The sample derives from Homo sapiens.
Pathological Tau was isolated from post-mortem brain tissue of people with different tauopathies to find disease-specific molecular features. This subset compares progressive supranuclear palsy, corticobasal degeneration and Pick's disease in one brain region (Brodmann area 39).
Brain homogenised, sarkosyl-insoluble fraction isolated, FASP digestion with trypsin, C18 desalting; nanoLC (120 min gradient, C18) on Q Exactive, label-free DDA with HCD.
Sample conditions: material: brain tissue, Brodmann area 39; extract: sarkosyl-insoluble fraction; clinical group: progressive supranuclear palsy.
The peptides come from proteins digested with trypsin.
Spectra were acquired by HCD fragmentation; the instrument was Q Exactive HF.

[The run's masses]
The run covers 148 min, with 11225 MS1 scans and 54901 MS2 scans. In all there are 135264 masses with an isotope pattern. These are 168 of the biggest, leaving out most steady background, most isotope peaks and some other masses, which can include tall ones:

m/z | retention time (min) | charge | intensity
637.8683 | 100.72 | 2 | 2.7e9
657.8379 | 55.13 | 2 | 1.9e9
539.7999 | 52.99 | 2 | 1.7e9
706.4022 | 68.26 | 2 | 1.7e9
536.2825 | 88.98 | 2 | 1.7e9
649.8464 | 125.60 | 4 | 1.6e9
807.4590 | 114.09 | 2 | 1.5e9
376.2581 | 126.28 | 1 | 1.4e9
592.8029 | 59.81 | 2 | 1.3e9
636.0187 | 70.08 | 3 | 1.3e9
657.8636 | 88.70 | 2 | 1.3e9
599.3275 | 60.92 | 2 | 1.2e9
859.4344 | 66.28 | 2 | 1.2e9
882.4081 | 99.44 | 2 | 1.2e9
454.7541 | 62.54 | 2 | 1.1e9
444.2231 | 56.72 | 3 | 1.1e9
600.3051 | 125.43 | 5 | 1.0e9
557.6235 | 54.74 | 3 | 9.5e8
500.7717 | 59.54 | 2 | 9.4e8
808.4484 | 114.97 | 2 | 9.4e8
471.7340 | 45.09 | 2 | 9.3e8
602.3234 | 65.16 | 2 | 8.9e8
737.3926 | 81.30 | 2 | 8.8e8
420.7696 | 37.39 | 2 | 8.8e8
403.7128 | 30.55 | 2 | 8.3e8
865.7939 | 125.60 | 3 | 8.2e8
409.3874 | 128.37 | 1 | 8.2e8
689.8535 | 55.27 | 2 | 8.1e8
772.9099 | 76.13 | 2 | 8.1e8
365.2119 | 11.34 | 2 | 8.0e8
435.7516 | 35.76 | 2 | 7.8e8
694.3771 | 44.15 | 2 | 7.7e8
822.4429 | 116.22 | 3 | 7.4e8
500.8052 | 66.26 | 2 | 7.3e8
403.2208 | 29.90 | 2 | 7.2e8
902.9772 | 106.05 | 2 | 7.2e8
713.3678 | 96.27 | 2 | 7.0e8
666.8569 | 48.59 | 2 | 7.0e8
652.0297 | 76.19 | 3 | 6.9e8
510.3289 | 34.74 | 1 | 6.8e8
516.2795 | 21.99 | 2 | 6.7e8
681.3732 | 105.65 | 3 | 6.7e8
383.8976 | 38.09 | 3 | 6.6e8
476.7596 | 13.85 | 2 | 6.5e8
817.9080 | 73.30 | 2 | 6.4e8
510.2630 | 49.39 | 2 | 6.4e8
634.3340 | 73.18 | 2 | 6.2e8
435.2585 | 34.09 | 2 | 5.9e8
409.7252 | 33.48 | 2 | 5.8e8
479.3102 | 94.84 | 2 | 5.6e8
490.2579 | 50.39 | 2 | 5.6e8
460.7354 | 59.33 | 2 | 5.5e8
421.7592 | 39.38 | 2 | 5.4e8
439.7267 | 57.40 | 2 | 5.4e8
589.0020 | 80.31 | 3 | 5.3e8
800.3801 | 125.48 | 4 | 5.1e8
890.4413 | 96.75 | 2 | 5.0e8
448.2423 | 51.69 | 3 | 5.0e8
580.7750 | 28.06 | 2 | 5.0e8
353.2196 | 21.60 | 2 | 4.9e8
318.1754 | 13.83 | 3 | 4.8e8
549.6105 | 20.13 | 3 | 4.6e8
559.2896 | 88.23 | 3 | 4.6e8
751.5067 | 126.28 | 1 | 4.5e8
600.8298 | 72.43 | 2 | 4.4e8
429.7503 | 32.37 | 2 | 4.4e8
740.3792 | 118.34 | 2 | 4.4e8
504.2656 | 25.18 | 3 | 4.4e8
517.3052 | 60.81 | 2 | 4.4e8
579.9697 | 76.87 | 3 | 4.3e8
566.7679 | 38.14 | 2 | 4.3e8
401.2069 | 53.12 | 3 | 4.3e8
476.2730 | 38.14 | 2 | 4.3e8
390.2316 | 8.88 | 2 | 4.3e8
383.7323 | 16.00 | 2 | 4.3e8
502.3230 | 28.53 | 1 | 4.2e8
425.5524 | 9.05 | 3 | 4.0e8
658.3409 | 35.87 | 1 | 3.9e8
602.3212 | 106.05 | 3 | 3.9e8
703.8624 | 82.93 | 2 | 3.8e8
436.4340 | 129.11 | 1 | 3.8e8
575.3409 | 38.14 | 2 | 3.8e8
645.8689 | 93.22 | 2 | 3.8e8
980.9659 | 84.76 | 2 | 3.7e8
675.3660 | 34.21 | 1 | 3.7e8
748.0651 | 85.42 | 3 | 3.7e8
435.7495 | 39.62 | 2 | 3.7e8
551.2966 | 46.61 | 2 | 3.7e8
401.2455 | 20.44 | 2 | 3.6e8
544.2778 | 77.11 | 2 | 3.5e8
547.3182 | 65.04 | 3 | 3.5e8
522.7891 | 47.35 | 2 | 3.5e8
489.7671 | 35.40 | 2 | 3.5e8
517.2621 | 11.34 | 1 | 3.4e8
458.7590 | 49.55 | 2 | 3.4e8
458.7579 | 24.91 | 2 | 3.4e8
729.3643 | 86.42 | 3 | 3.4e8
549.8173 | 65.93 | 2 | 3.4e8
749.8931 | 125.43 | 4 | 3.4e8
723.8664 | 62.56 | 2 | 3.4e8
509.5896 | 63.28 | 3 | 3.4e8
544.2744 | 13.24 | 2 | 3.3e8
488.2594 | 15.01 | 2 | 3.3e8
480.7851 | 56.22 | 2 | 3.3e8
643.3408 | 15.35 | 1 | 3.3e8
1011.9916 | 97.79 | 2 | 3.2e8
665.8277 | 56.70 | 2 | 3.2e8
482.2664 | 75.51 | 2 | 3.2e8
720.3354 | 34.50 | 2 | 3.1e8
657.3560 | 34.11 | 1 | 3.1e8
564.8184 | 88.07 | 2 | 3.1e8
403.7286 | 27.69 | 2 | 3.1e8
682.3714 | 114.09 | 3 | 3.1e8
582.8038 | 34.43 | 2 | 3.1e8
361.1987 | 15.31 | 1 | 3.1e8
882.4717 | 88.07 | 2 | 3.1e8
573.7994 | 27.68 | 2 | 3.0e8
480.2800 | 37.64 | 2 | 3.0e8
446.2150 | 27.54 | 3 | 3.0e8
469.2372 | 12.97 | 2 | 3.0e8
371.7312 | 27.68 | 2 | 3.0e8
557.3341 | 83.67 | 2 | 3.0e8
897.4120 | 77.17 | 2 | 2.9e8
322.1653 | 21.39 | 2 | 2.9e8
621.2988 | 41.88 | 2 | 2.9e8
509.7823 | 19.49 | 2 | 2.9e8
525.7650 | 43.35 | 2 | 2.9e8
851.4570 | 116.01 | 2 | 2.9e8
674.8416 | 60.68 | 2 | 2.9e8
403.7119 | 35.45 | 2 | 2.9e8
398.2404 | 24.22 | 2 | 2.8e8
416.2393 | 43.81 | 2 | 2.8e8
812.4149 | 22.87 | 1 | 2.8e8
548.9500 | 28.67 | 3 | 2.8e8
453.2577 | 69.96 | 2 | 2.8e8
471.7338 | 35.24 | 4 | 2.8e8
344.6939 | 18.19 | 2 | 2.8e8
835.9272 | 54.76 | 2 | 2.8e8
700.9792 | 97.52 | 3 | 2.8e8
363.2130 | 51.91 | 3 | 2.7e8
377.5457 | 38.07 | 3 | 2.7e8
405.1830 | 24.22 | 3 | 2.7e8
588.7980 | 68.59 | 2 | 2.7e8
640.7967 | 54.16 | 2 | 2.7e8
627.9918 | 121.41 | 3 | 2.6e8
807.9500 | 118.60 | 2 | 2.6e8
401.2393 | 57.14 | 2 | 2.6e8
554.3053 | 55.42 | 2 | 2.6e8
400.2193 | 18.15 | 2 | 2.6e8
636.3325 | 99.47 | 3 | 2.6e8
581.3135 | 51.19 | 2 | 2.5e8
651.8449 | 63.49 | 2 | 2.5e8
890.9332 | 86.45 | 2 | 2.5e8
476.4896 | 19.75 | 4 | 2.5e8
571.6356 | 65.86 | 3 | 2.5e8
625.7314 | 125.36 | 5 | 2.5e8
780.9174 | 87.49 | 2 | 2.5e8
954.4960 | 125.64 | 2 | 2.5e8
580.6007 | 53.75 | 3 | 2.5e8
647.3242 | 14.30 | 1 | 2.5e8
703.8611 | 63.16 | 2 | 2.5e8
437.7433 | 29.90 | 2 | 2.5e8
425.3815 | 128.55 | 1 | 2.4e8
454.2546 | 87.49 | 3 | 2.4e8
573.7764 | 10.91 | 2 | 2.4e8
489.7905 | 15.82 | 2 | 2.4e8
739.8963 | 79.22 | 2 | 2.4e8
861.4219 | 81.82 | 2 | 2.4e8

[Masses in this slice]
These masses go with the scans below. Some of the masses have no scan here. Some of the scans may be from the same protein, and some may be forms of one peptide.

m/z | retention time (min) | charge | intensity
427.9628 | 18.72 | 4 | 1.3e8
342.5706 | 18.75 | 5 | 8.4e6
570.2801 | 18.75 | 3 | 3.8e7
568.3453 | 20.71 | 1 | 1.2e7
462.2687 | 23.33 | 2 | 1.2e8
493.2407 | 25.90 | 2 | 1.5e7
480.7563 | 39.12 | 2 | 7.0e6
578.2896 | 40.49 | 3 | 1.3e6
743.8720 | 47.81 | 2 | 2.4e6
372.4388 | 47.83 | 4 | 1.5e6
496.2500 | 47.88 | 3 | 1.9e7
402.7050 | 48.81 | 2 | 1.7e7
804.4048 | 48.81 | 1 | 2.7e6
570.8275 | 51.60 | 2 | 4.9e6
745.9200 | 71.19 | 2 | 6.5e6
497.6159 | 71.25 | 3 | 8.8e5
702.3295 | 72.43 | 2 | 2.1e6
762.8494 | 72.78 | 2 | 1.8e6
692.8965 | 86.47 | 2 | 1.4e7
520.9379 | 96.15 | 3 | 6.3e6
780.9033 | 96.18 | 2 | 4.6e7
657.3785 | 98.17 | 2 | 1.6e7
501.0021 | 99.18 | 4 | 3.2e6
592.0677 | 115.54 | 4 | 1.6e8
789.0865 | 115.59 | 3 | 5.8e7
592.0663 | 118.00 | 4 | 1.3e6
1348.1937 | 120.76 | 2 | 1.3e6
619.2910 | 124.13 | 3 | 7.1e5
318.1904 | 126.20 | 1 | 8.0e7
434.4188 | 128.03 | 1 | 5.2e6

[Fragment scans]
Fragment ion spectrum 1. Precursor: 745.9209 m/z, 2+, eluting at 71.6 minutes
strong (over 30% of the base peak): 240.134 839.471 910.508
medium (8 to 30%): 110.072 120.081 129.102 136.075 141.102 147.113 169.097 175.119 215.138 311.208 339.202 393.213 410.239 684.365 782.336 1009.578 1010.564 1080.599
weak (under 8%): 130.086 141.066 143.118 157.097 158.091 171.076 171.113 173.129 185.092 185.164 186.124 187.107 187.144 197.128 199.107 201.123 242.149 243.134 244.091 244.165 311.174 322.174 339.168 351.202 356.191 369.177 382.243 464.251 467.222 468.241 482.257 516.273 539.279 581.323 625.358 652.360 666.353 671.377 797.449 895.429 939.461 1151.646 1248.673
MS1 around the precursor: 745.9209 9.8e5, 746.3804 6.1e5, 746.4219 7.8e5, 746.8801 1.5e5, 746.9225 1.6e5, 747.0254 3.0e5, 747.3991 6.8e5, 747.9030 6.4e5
Candidate: ELPAAVAPAGPASLAR
Reliability: 0.99
Fragment assignments: 839.47: y9; 910.51: y10; 240.13: int. PAA; 339.20: int. PAAV; 1009.58: y11; 410.24: int. PAAVA; 175.12: y1; 215.14: a2; 1080.60: y12; 393.21: b4-H2O; 242.15: int. AAV; 243.13: b2; 671.38: y7; 482.26: b5; 464.25: b5-H2O; 581.32: b6; 1151.65: y13; 652.36: b7; 158.09: y1-NH3; 322.17: b3-H2O

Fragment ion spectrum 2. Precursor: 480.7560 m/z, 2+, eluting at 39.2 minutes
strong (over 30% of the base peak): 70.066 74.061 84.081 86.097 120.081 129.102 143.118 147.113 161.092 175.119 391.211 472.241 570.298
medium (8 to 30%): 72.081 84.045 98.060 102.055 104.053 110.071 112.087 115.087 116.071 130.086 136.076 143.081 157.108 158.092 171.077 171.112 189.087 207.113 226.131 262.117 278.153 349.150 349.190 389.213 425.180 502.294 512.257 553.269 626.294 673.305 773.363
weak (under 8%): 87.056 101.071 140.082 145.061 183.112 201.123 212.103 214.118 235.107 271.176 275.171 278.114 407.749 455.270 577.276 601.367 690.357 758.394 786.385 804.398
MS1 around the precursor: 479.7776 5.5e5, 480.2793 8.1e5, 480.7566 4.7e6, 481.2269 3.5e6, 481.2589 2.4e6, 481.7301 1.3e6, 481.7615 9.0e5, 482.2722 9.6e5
Candidate: RNLADCLR
Reliability: 0.99
Fragment assignments: 86.10: imm L/I; 175.12: y1; 472.24: precursor-NH3²⁺; 391.21: y3; 570.30: b5; 158.09: y1-NH3; 157.11: y1-H2O; 112.09: imm R-NH3; 673.31: b6; 553.27: b5-NH3; 804.40: y7; 690.36: y6; 271.18: y2-NH3; 786.39: b7; 87.06: imm N; 758.39: a7; 577.28: y5; 455.27: b4

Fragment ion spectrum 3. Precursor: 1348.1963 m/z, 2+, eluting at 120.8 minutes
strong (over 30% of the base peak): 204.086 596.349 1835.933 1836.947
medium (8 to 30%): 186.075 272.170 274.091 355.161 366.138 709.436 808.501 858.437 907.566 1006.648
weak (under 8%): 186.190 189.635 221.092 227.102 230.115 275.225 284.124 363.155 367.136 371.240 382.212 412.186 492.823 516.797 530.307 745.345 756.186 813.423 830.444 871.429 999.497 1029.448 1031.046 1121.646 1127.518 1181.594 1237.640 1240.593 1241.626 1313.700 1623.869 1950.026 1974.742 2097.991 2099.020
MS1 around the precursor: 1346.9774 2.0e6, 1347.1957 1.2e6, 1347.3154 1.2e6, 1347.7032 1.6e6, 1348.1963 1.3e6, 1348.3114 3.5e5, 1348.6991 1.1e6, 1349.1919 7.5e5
Candidate: GYLGPEQLPDCLKGCDVVVIPAGVPR
Reliability: 0.90
Fragment assignments: 596.35: y6; 709.44: y7; 808.50: y8; 355.16: int. PEQ; 907.57: y9; 858.44: b8; 272.17: y2; 1006.65: y10; 1181.59: y23²⁺; 745.35: b7; 1121.65: y11; 1031.05: y20-H2O²⁺; 284.12: int. GPE; 371.24: y3; 221.09: b2

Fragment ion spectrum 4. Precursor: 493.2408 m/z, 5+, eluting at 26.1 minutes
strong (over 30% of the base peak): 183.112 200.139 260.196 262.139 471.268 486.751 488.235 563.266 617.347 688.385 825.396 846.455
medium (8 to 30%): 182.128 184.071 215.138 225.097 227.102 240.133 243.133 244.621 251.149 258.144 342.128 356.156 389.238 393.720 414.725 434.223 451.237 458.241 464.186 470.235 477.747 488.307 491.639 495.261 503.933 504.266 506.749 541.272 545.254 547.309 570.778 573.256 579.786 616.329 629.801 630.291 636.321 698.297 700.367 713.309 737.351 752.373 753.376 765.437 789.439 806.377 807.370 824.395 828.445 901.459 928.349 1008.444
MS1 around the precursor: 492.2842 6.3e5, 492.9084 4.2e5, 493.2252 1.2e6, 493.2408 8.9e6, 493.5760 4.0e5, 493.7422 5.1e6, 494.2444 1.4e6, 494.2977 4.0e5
Candidate: GDFCIQVGRNIIHGSDSVESAEK selected as M+1
Reliability: 0.80
Other candidates: GDFCIQVGRN[Deamidated]IIHGSDSVESAEK (confidence 0.05)
The 1 Da shift has two readings: isotope or deamidation.
Fragment assignments (first sequence): 563.27: y5; 434.22: y4; 573.26: y11²⁺; 1008.44: y10; 545.25: y5-H2O; 629.80: y12²⁺; 258.14: y2-H2O

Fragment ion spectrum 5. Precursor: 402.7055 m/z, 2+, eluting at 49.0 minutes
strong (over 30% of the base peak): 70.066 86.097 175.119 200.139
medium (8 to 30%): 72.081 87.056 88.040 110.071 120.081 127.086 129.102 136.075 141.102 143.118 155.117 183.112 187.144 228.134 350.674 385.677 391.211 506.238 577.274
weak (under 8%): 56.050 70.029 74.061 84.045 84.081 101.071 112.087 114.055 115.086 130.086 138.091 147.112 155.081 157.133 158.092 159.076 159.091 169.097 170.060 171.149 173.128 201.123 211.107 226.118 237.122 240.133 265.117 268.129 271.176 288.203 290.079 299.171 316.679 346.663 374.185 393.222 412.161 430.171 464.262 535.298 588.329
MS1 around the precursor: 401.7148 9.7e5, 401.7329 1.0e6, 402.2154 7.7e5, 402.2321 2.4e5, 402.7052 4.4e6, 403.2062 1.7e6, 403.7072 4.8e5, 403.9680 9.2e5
Against scan 2, this peptide measures about 156.10 Da lighter. Shared peaks include that scan's y1, y3 and y5. Shifted by that mass: scan 2's b4 to 299.17 (b3 here).
Candidate: NLADCLR
Reliability: 0.99
Fragment assignments: 200.14: a2; 86.10: imm L/I; 175.12: y1; 88.04: imm D; 391.21: y3; 577.27: y5; 506.24: y4; 228.13: b2; 87.06: a1; 158.09: y1-NH3; 288.20: y2; 290.08: int. ADC; 211.11: b2-NH3; 271.18: a3; 112.09: imm R-NH3; 374.19: y3-NH3; 299.17: b3

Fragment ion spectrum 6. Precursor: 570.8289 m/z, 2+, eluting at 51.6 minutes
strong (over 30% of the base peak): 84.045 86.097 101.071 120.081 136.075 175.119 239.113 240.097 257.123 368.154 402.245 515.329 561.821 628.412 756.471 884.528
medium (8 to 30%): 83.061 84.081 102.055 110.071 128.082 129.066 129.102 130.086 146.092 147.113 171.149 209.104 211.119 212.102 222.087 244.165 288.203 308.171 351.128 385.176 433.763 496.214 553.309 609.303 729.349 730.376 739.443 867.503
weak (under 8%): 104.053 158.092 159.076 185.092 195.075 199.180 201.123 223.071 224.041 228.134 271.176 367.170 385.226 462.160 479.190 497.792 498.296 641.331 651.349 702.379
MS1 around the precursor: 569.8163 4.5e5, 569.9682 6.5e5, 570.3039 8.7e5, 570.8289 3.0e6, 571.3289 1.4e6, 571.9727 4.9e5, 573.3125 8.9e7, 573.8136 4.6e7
Candidate: QQQQLLNLR
Reliability: 0.99
Fragment assignments: 86.10: imm L/I; 561.82: precursor-H2O²⁺; 515.33: y4; 240.10: b2-NH3; 84.05: imm Q-NH3; 101.07: a1; 402.25: y3; 175.12: y1; 628.41: y5; 884.53: y7; 239.11: b2-H2O; 368.15: b3-NH3; 756.47: y6; 257.12: b2; 288.20: y2; 496.21: b4-NH3; 867.50: y7-NH3; 739.44: y6-NH3; 609.30: b5-NH3; 367.17: b3-H2O; 158.09: y1-NH3; 228.13: int. LN; 271.18: y2-NH3

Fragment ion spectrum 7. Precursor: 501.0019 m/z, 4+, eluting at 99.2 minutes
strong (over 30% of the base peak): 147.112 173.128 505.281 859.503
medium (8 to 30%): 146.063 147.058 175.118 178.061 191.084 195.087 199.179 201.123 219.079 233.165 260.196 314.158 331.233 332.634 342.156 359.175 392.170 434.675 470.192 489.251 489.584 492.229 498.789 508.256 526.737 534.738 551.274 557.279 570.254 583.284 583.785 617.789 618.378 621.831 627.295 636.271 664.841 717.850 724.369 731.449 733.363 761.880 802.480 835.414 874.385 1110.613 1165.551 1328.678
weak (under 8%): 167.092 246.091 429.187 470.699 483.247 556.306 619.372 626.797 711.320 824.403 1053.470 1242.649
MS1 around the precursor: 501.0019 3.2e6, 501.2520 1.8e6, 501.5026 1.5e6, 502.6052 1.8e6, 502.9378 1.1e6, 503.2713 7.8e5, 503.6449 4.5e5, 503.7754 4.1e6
Candidate: MSIFGHSMGGHGALIC[Propionamide]ALK
Reliability: 0.90
Fragment assignments: 173.13: int. SI-CO; 859.50: y8; 505.28: y4; 147.11: y1; 191.08: a2; 664.84: y13²⁺; 201.12: int. SI; 731.45: y6; 761.88: y15²⁺; 557.28: y16³⁺; 195.09: int. GH; 835.41: y16²⁺; 802.48: y7; 219.08: b2; 489.58: y14³⁺+i; 489.25: y14³⁺; 260.20: y2; 508.26: y15³⁺; 359.18: int. IC[Propionamide]A; 342.16: int. FGH; 331.23: y3; 1110.61: y11; 733.36: y14²⁺; 1328.68: y13; 724.37: y14-H2O²⁺; 498.79: y9²⁺; 167.09: int. GH-CO; 246.09: int. C[Propionamide]A; 429.19: int. FGHS

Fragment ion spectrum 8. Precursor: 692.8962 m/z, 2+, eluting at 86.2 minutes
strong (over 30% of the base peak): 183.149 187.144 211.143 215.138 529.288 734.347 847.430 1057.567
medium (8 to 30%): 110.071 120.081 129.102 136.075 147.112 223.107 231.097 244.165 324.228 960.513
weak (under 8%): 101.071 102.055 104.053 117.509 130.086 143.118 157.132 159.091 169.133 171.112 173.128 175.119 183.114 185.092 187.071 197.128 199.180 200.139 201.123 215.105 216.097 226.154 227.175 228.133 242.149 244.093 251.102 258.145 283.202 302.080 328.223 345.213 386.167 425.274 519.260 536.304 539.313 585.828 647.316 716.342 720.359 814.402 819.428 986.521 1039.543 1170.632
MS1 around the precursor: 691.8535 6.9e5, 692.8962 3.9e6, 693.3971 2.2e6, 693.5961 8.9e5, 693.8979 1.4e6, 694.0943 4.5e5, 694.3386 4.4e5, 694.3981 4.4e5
Candidate: TIIPLISQC[Propionamide]TPK
Reliability: 0.90
Fragment assignments: 215.14: b2; 187.14: a2; 1057.57: y9; 211.14: int. IP; 183.15: int. IP-CO; 529.29: y9²⁺; 847.43: y7; 734.35: y6; 129.10: y1-H2O; 244.17: y2; 324.23: int. IIP; 960.51: y8; 147.11: y1; 519.26: y4; 199.18: int. II-CO; 130.09: y1-NH3; 101.07: imm Q; 345.21: y3; 328.22: b3; 585.83: y10²⁺; 647.32: y5; 173.13: int. IS-CO; 216.10: int. SQ; 226.15: y2-H2O; 227.18: int. II; 201.12: int. IS; 197.13: b2-H2O; 425.27: b4; 183.11: int. IS-H2O; 539.31: int. PLISQ; 716.34: y6-H2O

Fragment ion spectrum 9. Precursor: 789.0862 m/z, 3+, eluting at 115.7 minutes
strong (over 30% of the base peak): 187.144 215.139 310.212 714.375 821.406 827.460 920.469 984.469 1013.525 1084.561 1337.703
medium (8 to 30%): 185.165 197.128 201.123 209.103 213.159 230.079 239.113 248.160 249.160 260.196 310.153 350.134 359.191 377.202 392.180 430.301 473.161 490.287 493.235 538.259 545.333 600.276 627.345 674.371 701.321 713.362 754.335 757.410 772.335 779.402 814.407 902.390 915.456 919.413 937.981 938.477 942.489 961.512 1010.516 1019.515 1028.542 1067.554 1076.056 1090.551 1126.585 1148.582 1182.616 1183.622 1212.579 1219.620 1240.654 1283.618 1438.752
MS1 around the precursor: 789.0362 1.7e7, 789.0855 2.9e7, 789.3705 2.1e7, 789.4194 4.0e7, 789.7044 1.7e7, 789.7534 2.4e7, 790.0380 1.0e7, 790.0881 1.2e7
Candidate: LTLYDIAHTPGVAADLSHIETK
Reliability: 0.99
Fragment assignments: 1337.70: y13; 187.14: a2; 215.14: b2; 310.21: b3-H2O; 1084.56: y10; 714.38: y6; 1013.53: y9; 827.46: y7; 942.49: y8; 197.13: b2-H2O; 627.35: y5; 1019.52: y19²⁺; 248.16: y2; 392.18: int. LYD; 1438.75: y14; 1076.06: y20²⁺; 239.11: int. HT; 938.48: b18²⁺; 1028.54: b9; 490.29: y4; 310.15: int. AHT; 779.40: y15-H2O²⁺; 1183.62: y11; 937.98: y18²⁺; 201.12: int. LS; 359.19: y3-H2O; 1182.62: b11; 1240.65: y12; 377.20: y3; 209.10: int. AH; 1126.59: y21²⁺

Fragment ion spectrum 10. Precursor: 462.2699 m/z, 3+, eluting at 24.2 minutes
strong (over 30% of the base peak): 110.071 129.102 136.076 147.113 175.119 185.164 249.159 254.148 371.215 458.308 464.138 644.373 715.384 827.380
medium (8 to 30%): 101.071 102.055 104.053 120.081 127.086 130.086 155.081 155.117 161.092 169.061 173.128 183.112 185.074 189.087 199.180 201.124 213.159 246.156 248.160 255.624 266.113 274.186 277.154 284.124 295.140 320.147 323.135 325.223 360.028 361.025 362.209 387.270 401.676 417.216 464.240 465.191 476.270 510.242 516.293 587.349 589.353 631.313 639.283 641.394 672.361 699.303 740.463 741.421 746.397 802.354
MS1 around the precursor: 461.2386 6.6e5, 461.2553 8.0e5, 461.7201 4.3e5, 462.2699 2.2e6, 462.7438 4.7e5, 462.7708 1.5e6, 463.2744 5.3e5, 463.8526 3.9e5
Candidate: TVICKVPGELVAR
Reliability: 0.99
Fragment assignments: 458.31: y4; 371.22: b7²⁺; 644.37: b6; 175.12: y1; 254.15: int. VPG; 284.12: int. PGE; 587.35: y5; 102.06: imm E; 201.12: b2; 266.11: int. PGE-H2O; 173.13: a2; 183.11: b2-H2O; 417.22: b4; 325.22: int. KVP; 246.16: y2

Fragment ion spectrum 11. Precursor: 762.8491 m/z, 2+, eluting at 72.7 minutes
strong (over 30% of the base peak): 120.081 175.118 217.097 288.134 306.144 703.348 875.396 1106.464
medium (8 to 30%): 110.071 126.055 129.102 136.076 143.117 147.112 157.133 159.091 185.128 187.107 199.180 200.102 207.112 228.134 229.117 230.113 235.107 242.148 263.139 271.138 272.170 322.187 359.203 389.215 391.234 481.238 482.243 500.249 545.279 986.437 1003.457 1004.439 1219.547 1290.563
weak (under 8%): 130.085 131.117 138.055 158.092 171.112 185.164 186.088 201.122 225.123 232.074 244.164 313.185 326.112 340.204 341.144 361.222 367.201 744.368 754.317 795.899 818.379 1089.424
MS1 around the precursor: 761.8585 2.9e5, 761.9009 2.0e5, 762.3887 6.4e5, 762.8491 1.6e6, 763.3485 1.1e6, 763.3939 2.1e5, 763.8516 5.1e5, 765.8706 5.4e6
Candidate: FSAICQGDGTWSPR
Reliability: 0.99
Fragment assignments: 1106.46: y10; 288.13: b3-H2O; 217.10: b2-H2O; 120.08: imm F; 875.40: y8; 703.35: y6; 175.12: y1; 306.14: b3; 157.13: int. AI-CO; 1003.46: y9; 359.20: y3; 1219.55: y11; 207.11: a2; 235.11: b2; 272.17: y2; 185.13: int. AI; 986.44: y9-NH3; 545.28: y4; 159.09: imm W; 158.09: y1-NH3; 818.38: y7; 232.07: int. CQ; 186.09: int. QG

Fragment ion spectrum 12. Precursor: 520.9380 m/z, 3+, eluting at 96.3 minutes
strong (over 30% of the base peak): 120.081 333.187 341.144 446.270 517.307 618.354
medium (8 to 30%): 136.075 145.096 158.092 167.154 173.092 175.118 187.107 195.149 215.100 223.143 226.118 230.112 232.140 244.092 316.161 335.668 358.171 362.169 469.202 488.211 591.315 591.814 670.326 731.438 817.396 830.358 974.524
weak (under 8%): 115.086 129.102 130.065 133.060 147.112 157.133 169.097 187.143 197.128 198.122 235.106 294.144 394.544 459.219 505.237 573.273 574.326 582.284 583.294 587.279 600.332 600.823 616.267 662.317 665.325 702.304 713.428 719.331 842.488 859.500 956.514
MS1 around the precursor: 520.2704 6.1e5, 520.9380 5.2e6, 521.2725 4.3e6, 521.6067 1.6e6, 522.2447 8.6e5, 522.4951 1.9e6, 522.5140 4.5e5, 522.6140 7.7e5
Candidate: VDFPQDQLTALTGR
Reliability: 0.99
Fragment assignments: 618.35: y6; 517.31: y5; 120.08: imm F; 446.27: y4; 333.19: y3; 341.14: int. PQD; 226.12: int. PQ; 469.20: int. PQDQ; 215.10: b2; 731.44: y7; 175.12: y1; 244.09: int. QD; 232.14: y2; 316.16: y3-NH3; 187.11: a2; 591.81: y11-H2O²⁺+i; 974.52: y9; 145.10: int. TA-CO; 591.32: y11-H2O²⁺; 830.36: b7; 158.09: y1-NH3; 173.09: int. TA; 488.21: int. DFPQ; 362.17: b3; 582.28: int. PQDQL; 587.28: b5; 956.51: y9-H2O; 713.43: y7-H2O; 459.22: b4; 702.30: b6; 198.12: int. PQ-CO; 859.50: y8

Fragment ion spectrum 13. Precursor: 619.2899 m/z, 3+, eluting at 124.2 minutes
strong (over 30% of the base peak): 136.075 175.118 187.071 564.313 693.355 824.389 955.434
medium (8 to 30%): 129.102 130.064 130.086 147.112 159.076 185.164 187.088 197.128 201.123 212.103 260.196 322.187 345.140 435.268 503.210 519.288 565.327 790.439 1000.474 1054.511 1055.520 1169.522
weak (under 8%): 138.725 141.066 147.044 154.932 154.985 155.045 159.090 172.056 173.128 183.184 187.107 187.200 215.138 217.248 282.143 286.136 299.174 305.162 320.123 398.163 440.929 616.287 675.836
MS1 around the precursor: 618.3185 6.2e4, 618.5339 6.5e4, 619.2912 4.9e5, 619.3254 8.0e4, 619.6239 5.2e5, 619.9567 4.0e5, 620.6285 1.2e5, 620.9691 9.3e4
Candidate: GEISATQDVMMEEIFR
Reliability: 0.99
Fragment assignments: 824.39: y6; 955.43: y7; 693.36: y5; 564.31: y4; 175.12: y1; 187.07: b2; 201.12: int. IS; 1169.52: y9; 322.19: y2; 435.27: y3; 159.08: a2; 1055.52: y8+i; 345.14: int. TQD; 1054.51: y8; 173.13: int. IS-CO; 305.16: y2-NH3; 282.14: b3-H2O

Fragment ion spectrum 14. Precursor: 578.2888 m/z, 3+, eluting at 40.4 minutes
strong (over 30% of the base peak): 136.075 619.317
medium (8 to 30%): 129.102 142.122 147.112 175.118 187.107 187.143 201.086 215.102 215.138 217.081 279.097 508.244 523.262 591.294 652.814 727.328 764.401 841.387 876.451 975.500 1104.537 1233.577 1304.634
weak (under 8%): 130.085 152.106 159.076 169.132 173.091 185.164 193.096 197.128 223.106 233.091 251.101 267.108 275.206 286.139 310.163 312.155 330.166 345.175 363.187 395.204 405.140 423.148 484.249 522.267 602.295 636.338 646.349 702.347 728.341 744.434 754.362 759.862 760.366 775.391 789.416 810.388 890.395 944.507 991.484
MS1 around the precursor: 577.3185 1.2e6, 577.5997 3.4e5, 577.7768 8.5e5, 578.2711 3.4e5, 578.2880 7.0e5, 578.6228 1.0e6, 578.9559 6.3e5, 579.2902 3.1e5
Candidate: LTDVAEECQNNQLKK
Reliability: 0.99
Fragment assignments: 652.81: y11²⁺; 187.14: a2; 129.10: y1-H2O; 975.50: y8; 215.14: b2; 1104.54: y9; 147.11: y1; 1233.58: y10; 702.35: y12²⁺; 760.37: y13²⁺+i; 759.86: y13²⁺; 130.09: y1-NH3; 286.14: int. DVA; 312.16: b3-H2O; 744.43: y6; 810.39: y14²⁺; 275.21: y2; 330.17: b3; 197.13: b2-H2O
Probably mixed in: YDSGIPPYSR/2 at m/z 577.78, with 175.12: y1; 279.10: b2; 423.15: b4; 522.27: y4; 619.32: y5; 876.45: y8; 991.48: y9

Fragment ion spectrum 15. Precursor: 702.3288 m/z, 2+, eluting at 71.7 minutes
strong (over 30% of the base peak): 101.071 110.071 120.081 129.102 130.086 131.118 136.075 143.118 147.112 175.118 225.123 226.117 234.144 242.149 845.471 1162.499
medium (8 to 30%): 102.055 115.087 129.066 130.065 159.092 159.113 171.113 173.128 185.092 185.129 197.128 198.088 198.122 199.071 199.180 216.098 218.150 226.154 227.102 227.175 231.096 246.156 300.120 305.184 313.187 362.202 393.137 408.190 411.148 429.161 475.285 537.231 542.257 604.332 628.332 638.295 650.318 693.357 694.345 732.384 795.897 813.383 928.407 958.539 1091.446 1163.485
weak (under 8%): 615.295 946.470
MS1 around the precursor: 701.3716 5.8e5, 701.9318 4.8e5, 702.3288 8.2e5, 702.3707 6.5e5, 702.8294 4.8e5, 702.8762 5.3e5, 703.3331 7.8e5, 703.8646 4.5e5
Candidate: IQAYDYLECSAK
Reliability: 0.99
Fragment assignments: 129.10: y1-H2O; 242.15: b2; 136.08: imm Y; 1162.50: y10; 147.11: y1; 101.07: imm Q; 225.12: b2-NH3; 130.09: y1-NH3; 313.19: b3; 408.19: y4; 102.06: imm E; 537.23: y5; 813.38: y7; 650.32: y6; 218.15: y2; 928.41: y8; 305.18: y3

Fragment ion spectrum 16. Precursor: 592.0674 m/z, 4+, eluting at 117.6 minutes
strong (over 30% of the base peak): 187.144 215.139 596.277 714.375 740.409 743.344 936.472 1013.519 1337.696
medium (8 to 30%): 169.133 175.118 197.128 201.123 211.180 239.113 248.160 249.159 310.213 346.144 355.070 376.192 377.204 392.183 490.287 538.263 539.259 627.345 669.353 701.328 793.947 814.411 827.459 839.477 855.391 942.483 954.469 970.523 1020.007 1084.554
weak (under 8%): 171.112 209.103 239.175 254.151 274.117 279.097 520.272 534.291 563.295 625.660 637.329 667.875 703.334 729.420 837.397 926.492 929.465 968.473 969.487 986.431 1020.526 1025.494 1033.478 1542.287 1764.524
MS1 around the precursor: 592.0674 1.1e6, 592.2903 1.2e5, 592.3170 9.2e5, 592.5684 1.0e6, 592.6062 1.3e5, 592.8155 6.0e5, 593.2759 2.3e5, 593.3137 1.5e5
Same neutral mass as scan 9, at another charge, but 2 min later. Shared peaks include scan 9's y4, y5, y6, y7, y8, y9, y10 and y13.
Candidate: LTLYDIAHTPGVAADLSHIETK
Reliability: 0.99
Fragment assignments: 187.14: a2; 714.38: y6; 215.14: b2; 1337.70: y13; 1013.52: y9; 197.13: b2-H2O; 248.16: y2; 827.46: y7; 1084.55: y10; 942.48: y8; 310.21: b3-H2O; 392.18: int. LYD; 490.29: y4; 627.35: y5; 201.12: int. LS; 239.11: int. HT; 669.35: y13²⁺; 377.20: y3; 279.10: int. YD; 209.10: int. AH; 171.11: int. VA; 563.30: b10²⁺; 929.47: b18-H2O²⁺; 254.15: int. PGV; 625.66: y18³⁺

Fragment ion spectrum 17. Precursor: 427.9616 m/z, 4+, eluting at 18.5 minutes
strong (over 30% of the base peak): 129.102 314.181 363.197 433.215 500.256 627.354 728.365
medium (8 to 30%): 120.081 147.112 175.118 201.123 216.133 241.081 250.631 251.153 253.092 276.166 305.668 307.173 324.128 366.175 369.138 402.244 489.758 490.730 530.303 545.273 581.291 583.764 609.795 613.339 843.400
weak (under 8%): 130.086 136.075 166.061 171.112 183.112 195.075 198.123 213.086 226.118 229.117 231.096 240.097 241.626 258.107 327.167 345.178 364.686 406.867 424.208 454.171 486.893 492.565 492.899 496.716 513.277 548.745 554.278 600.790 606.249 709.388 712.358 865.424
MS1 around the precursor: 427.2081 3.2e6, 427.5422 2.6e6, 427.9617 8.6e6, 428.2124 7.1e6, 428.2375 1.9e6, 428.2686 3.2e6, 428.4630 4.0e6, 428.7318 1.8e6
Candidate: SKEEQELHDIHSTR
Reliability: 0.99
Fragment assignments: 363.20: y3; 433.22: y7²⁺; 728.37: y6; 500.26: y4; 613.34: y5; 250.63: y4²⁺; 253.09: int. HD; 175.12: y1; 609.80: y10-NH3²⁺; 307.17: y5²⁺; 489.76: y8²⁺; 216.13: b2; 201.12: int. DI-CO; 366.18: int. LHD; 545.27: y9-H2O²⁺; 276.17: y2; 229.12: int. DI; 548.75: b9²⁺; 364.69: y6²⁺; 327.17: b3-H2O; 424.21: y7-H2O²⁺; 865.42: y7; 345.18: b3; 198.12: b2-H2O; 258.11: int. EQ; 240.10: int. EQ-H2O; 241.63: y4-H2O²⁺; 554.28: y9²⁺

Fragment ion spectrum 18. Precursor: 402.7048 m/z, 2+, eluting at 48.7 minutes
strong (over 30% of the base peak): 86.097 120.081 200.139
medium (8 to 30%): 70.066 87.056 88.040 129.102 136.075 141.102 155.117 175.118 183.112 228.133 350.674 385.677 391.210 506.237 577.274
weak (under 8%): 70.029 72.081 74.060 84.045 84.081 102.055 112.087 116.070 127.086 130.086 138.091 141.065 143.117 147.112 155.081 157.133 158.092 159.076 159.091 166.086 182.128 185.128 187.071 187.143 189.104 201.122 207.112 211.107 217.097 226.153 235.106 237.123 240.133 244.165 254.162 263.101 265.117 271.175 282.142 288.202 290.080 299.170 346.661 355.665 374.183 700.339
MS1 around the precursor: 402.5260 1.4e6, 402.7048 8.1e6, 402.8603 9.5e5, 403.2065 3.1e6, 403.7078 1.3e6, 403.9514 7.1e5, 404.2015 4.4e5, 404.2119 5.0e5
Same precursor as scan 5 and at about the same time. Recurring here: scan 5's b2, b3, y1, y2, y3, y4 and y5.
Candidate: NLADCLR
Reliability: 0.99
Fragment assignments: 200.14: a2; 86.10: imm L/I; 175.12: y1; 391.21: y3; 88.04: imm D; 577.27: y5; 228.13: b2; 506.24: y4; 87.06: a1; 159.08: int. AD-CO; 288.20: y2; 158.09: y1-NH3; 290.08: int. ADC; 187.07: int. AD; 211.11: b2-NH3; 271.18: a3; 157.13: int. LA-CO; 374.18: y3-NH3; 299.17: b3; 112.09: imm R-NH3; 282.14: b3-NH3; 185.13: int. LA

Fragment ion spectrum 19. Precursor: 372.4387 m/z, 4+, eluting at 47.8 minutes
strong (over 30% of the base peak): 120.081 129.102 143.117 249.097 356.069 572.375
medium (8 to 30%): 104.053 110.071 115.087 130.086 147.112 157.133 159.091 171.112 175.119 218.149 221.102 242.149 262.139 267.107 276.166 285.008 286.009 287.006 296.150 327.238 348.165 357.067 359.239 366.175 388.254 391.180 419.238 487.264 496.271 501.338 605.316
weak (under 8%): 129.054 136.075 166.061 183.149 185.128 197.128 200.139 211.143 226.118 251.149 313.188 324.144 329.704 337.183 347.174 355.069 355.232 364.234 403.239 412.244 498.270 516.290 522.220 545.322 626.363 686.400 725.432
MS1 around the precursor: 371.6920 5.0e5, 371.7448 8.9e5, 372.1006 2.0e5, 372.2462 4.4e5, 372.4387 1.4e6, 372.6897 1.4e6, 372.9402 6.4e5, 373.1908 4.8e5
Candidate: EHVKPLFNMEDK
Reliability: 0.99
Fragment assignments: 120.08: imm F; 129.10: y1-H2O; 249.10: b2-H2O; 110.07: imm H; 147.11: y1; 130.09: y1-NH3; 262.14: y2; 267.11: b2; 104.05: imm M; 391.18: y3; 348.17: b3-H2O; 366.18: b3; 522.22: y4; 686.40: b6-H2O
Probably mixed in: GLALGIAK/2 at m/z 371.74, with 171.11: b2; 218.15: y2; 242.15: b3; 355.23: b4; 388.25: y4; 501.34: y5; 572.38: y6

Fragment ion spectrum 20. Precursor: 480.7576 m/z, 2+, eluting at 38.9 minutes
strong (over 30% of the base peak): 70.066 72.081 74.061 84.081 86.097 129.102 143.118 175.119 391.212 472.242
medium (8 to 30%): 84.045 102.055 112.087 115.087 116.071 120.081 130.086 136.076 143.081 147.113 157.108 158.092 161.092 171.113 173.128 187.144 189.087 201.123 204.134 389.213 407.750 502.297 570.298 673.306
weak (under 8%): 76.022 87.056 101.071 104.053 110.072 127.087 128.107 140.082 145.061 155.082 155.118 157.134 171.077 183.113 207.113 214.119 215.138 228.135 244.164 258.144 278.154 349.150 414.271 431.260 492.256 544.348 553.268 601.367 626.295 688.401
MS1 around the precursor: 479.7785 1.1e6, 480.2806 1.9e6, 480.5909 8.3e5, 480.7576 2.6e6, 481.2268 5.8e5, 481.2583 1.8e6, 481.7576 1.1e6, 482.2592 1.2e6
Same precursor as scan 2 and at about the same time. The peaks in common include scan 2's b5, b6, y1 and y3.
Candidate: RNLADCLR
Reliability: 0.90
Fragment assignments: 86.10: imm L/I; 175.12: y1; 472.24: precursor-NH3²⁺; 391.21: y3; 570.30: b5; 158.09: y1-NH3; 112.09: imm R-NH3; 673.31: b6; 157.11: y1-H2O; 553.27: b5-NH3; 87.06: imm N

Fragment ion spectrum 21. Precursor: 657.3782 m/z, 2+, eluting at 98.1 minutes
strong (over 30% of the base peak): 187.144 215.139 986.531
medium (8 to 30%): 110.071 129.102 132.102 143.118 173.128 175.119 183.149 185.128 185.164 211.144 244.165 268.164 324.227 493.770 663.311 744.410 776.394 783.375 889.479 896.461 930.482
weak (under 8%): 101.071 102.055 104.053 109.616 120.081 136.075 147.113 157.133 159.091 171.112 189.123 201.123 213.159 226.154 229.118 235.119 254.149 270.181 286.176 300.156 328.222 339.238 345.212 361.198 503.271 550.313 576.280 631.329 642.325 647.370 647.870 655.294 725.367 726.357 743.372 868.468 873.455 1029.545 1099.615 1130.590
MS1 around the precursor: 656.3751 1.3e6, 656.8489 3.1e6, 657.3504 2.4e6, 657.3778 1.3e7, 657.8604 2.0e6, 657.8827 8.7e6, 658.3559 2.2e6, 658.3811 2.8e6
Against scan 8, the neutral mass is about 71.04 Da lighter. Recurring here: that scan's b2, b3, y1, y2 and y3. Shifted by that mass: scan 8's y5 to 576.28, y6 to 663.31, y7 to 776.39, y8 to 889.48, y9 to 986.53.
Candidate: TIIPLISQCTPK
Reliability: 0.99
Fragment assignments: 187.14: a2; 215.14: b2; 986.53: y9; 776.39: y7; 493.77: y9²⁺; 211.14: int. IP; 183.15: int. IP-CO; 663.31: y6; 244.17: y2; 889.48: y8; 173.13: int. IS-CO; 129.10: y1-H2O; 324.23: int. IIP; 201.12: int. IS; 1099.62: y10; 328.22: b3; 101.07: imm Q; 226.15: y2-H2O; 550.31: y10²⁺; 147.11: y1; 576.28: y5; 642.33: int. PLISQC; 345.21: y3
Probably mixed in: LATVGELQAAWR/2 at m/z 657.86, with 175.12: y1; 185.13: b2; 286.18: b3; 361.20: y2; 503.27: y4; 631.33: y5; 744.41: y6; 873.46: y7; 930.48: y8; 1029.55: y9; 1130.59: y10

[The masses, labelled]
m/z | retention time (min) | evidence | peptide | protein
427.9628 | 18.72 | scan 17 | SKEEQELHDIHSTR | GPM6A
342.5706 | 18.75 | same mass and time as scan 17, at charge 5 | SKEEQELHDIHSTR | GPM6A
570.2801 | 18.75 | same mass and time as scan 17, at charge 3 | SKEEQELHDIHSTR | GPM6A
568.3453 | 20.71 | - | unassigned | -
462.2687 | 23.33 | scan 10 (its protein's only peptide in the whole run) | TVICKVPGELVAR | ZBTB10 (rests on one peptide)
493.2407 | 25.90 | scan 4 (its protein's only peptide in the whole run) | GDFCIQVGRNIIHGSDSVESAEK selected as M+1 (uncertain) | NME1 (rests on one peptide)
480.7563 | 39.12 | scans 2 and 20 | RNLADCLR | PSMB2
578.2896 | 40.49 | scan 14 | LTDVAEECQNNQLKK | PLCB1
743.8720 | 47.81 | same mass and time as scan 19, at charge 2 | EHVKPLFNMEDK | BLMH
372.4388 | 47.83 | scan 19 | EHVKPLFNMEDK | BLMH
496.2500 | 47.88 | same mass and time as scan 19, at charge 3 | EHVKPLFNMEDK | BLMH
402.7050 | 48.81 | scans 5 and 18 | NLADCLR | PSMB2
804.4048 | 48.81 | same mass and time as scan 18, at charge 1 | NLADCLR | PSMB2
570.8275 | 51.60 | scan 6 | QQQQLLNLR | PLCB1
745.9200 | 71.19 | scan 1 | ELPAAVAPAGPASLAR | PGLS
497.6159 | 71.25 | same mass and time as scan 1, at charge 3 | ELPAAVAPAGPASLAR | PGLS
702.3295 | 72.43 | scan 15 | IQAYDYLECSAK | RHOB
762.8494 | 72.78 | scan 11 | FSAICQGDGTWSPR | C4BPA
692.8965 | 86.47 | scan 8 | TIIPLISQC[Propionamide]TPK | MDH2
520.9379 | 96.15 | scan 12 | VDFPQDQLTALTGR | MDH2
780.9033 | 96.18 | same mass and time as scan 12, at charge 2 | VDFPQDQLTALTGR | MDH2
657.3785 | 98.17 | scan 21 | TIIPLISQCTPK | MDH2
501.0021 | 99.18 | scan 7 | MSIFGHSMGGHGALIC[Propionamide]ALK | ESD
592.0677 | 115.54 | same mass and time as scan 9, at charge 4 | LTLYDIAHTPGVAADLSHIETK | MDH2
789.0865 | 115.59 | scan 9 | LTLYDIAHTPGVAADLSHIETK | MDH2
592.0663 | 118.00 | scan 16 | LTLYDIAHTPGVAADLSHIETK | MDH2
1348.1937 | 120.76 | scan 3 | GYLGPEQLPDCLKGCDVVVIPAGVPR | MDH2
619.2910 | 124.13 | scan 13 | GEISATQDVMMEEIFR | BLMH
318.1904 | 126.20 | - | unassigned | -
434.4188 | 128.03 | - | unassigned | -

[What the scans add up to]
- Scans 2, 5, 18 and 20: 2 peptides of Proteasome subunit beta type-2 (PSMB2, P49721). These scans cover residues 86-93 of its 201 residues.
- Scans 3, 8, 9, 12, 16 and 21: 4 peptides of Malate dehydrogenase, mitochondrial (MDH2, P40926). These scans cover residues 53-74, 79-104 and 204-229 of its 338 residues.
- Scans 6 and 14: 2 peptides of 1-phosphatidylinositol 4,5-bisphosphate phosphodiesterase beta-1 (PLCB1, Q9NQ66). These scans cover residues 1012-1020 and 1042-1056 of its 1216 residues.
- Scans 13 and 19: 2 peptides of Bleomycin hydrolase (BLMH, Q13867). These scans cover residues 203-218 and 256-267 of its 455 residues.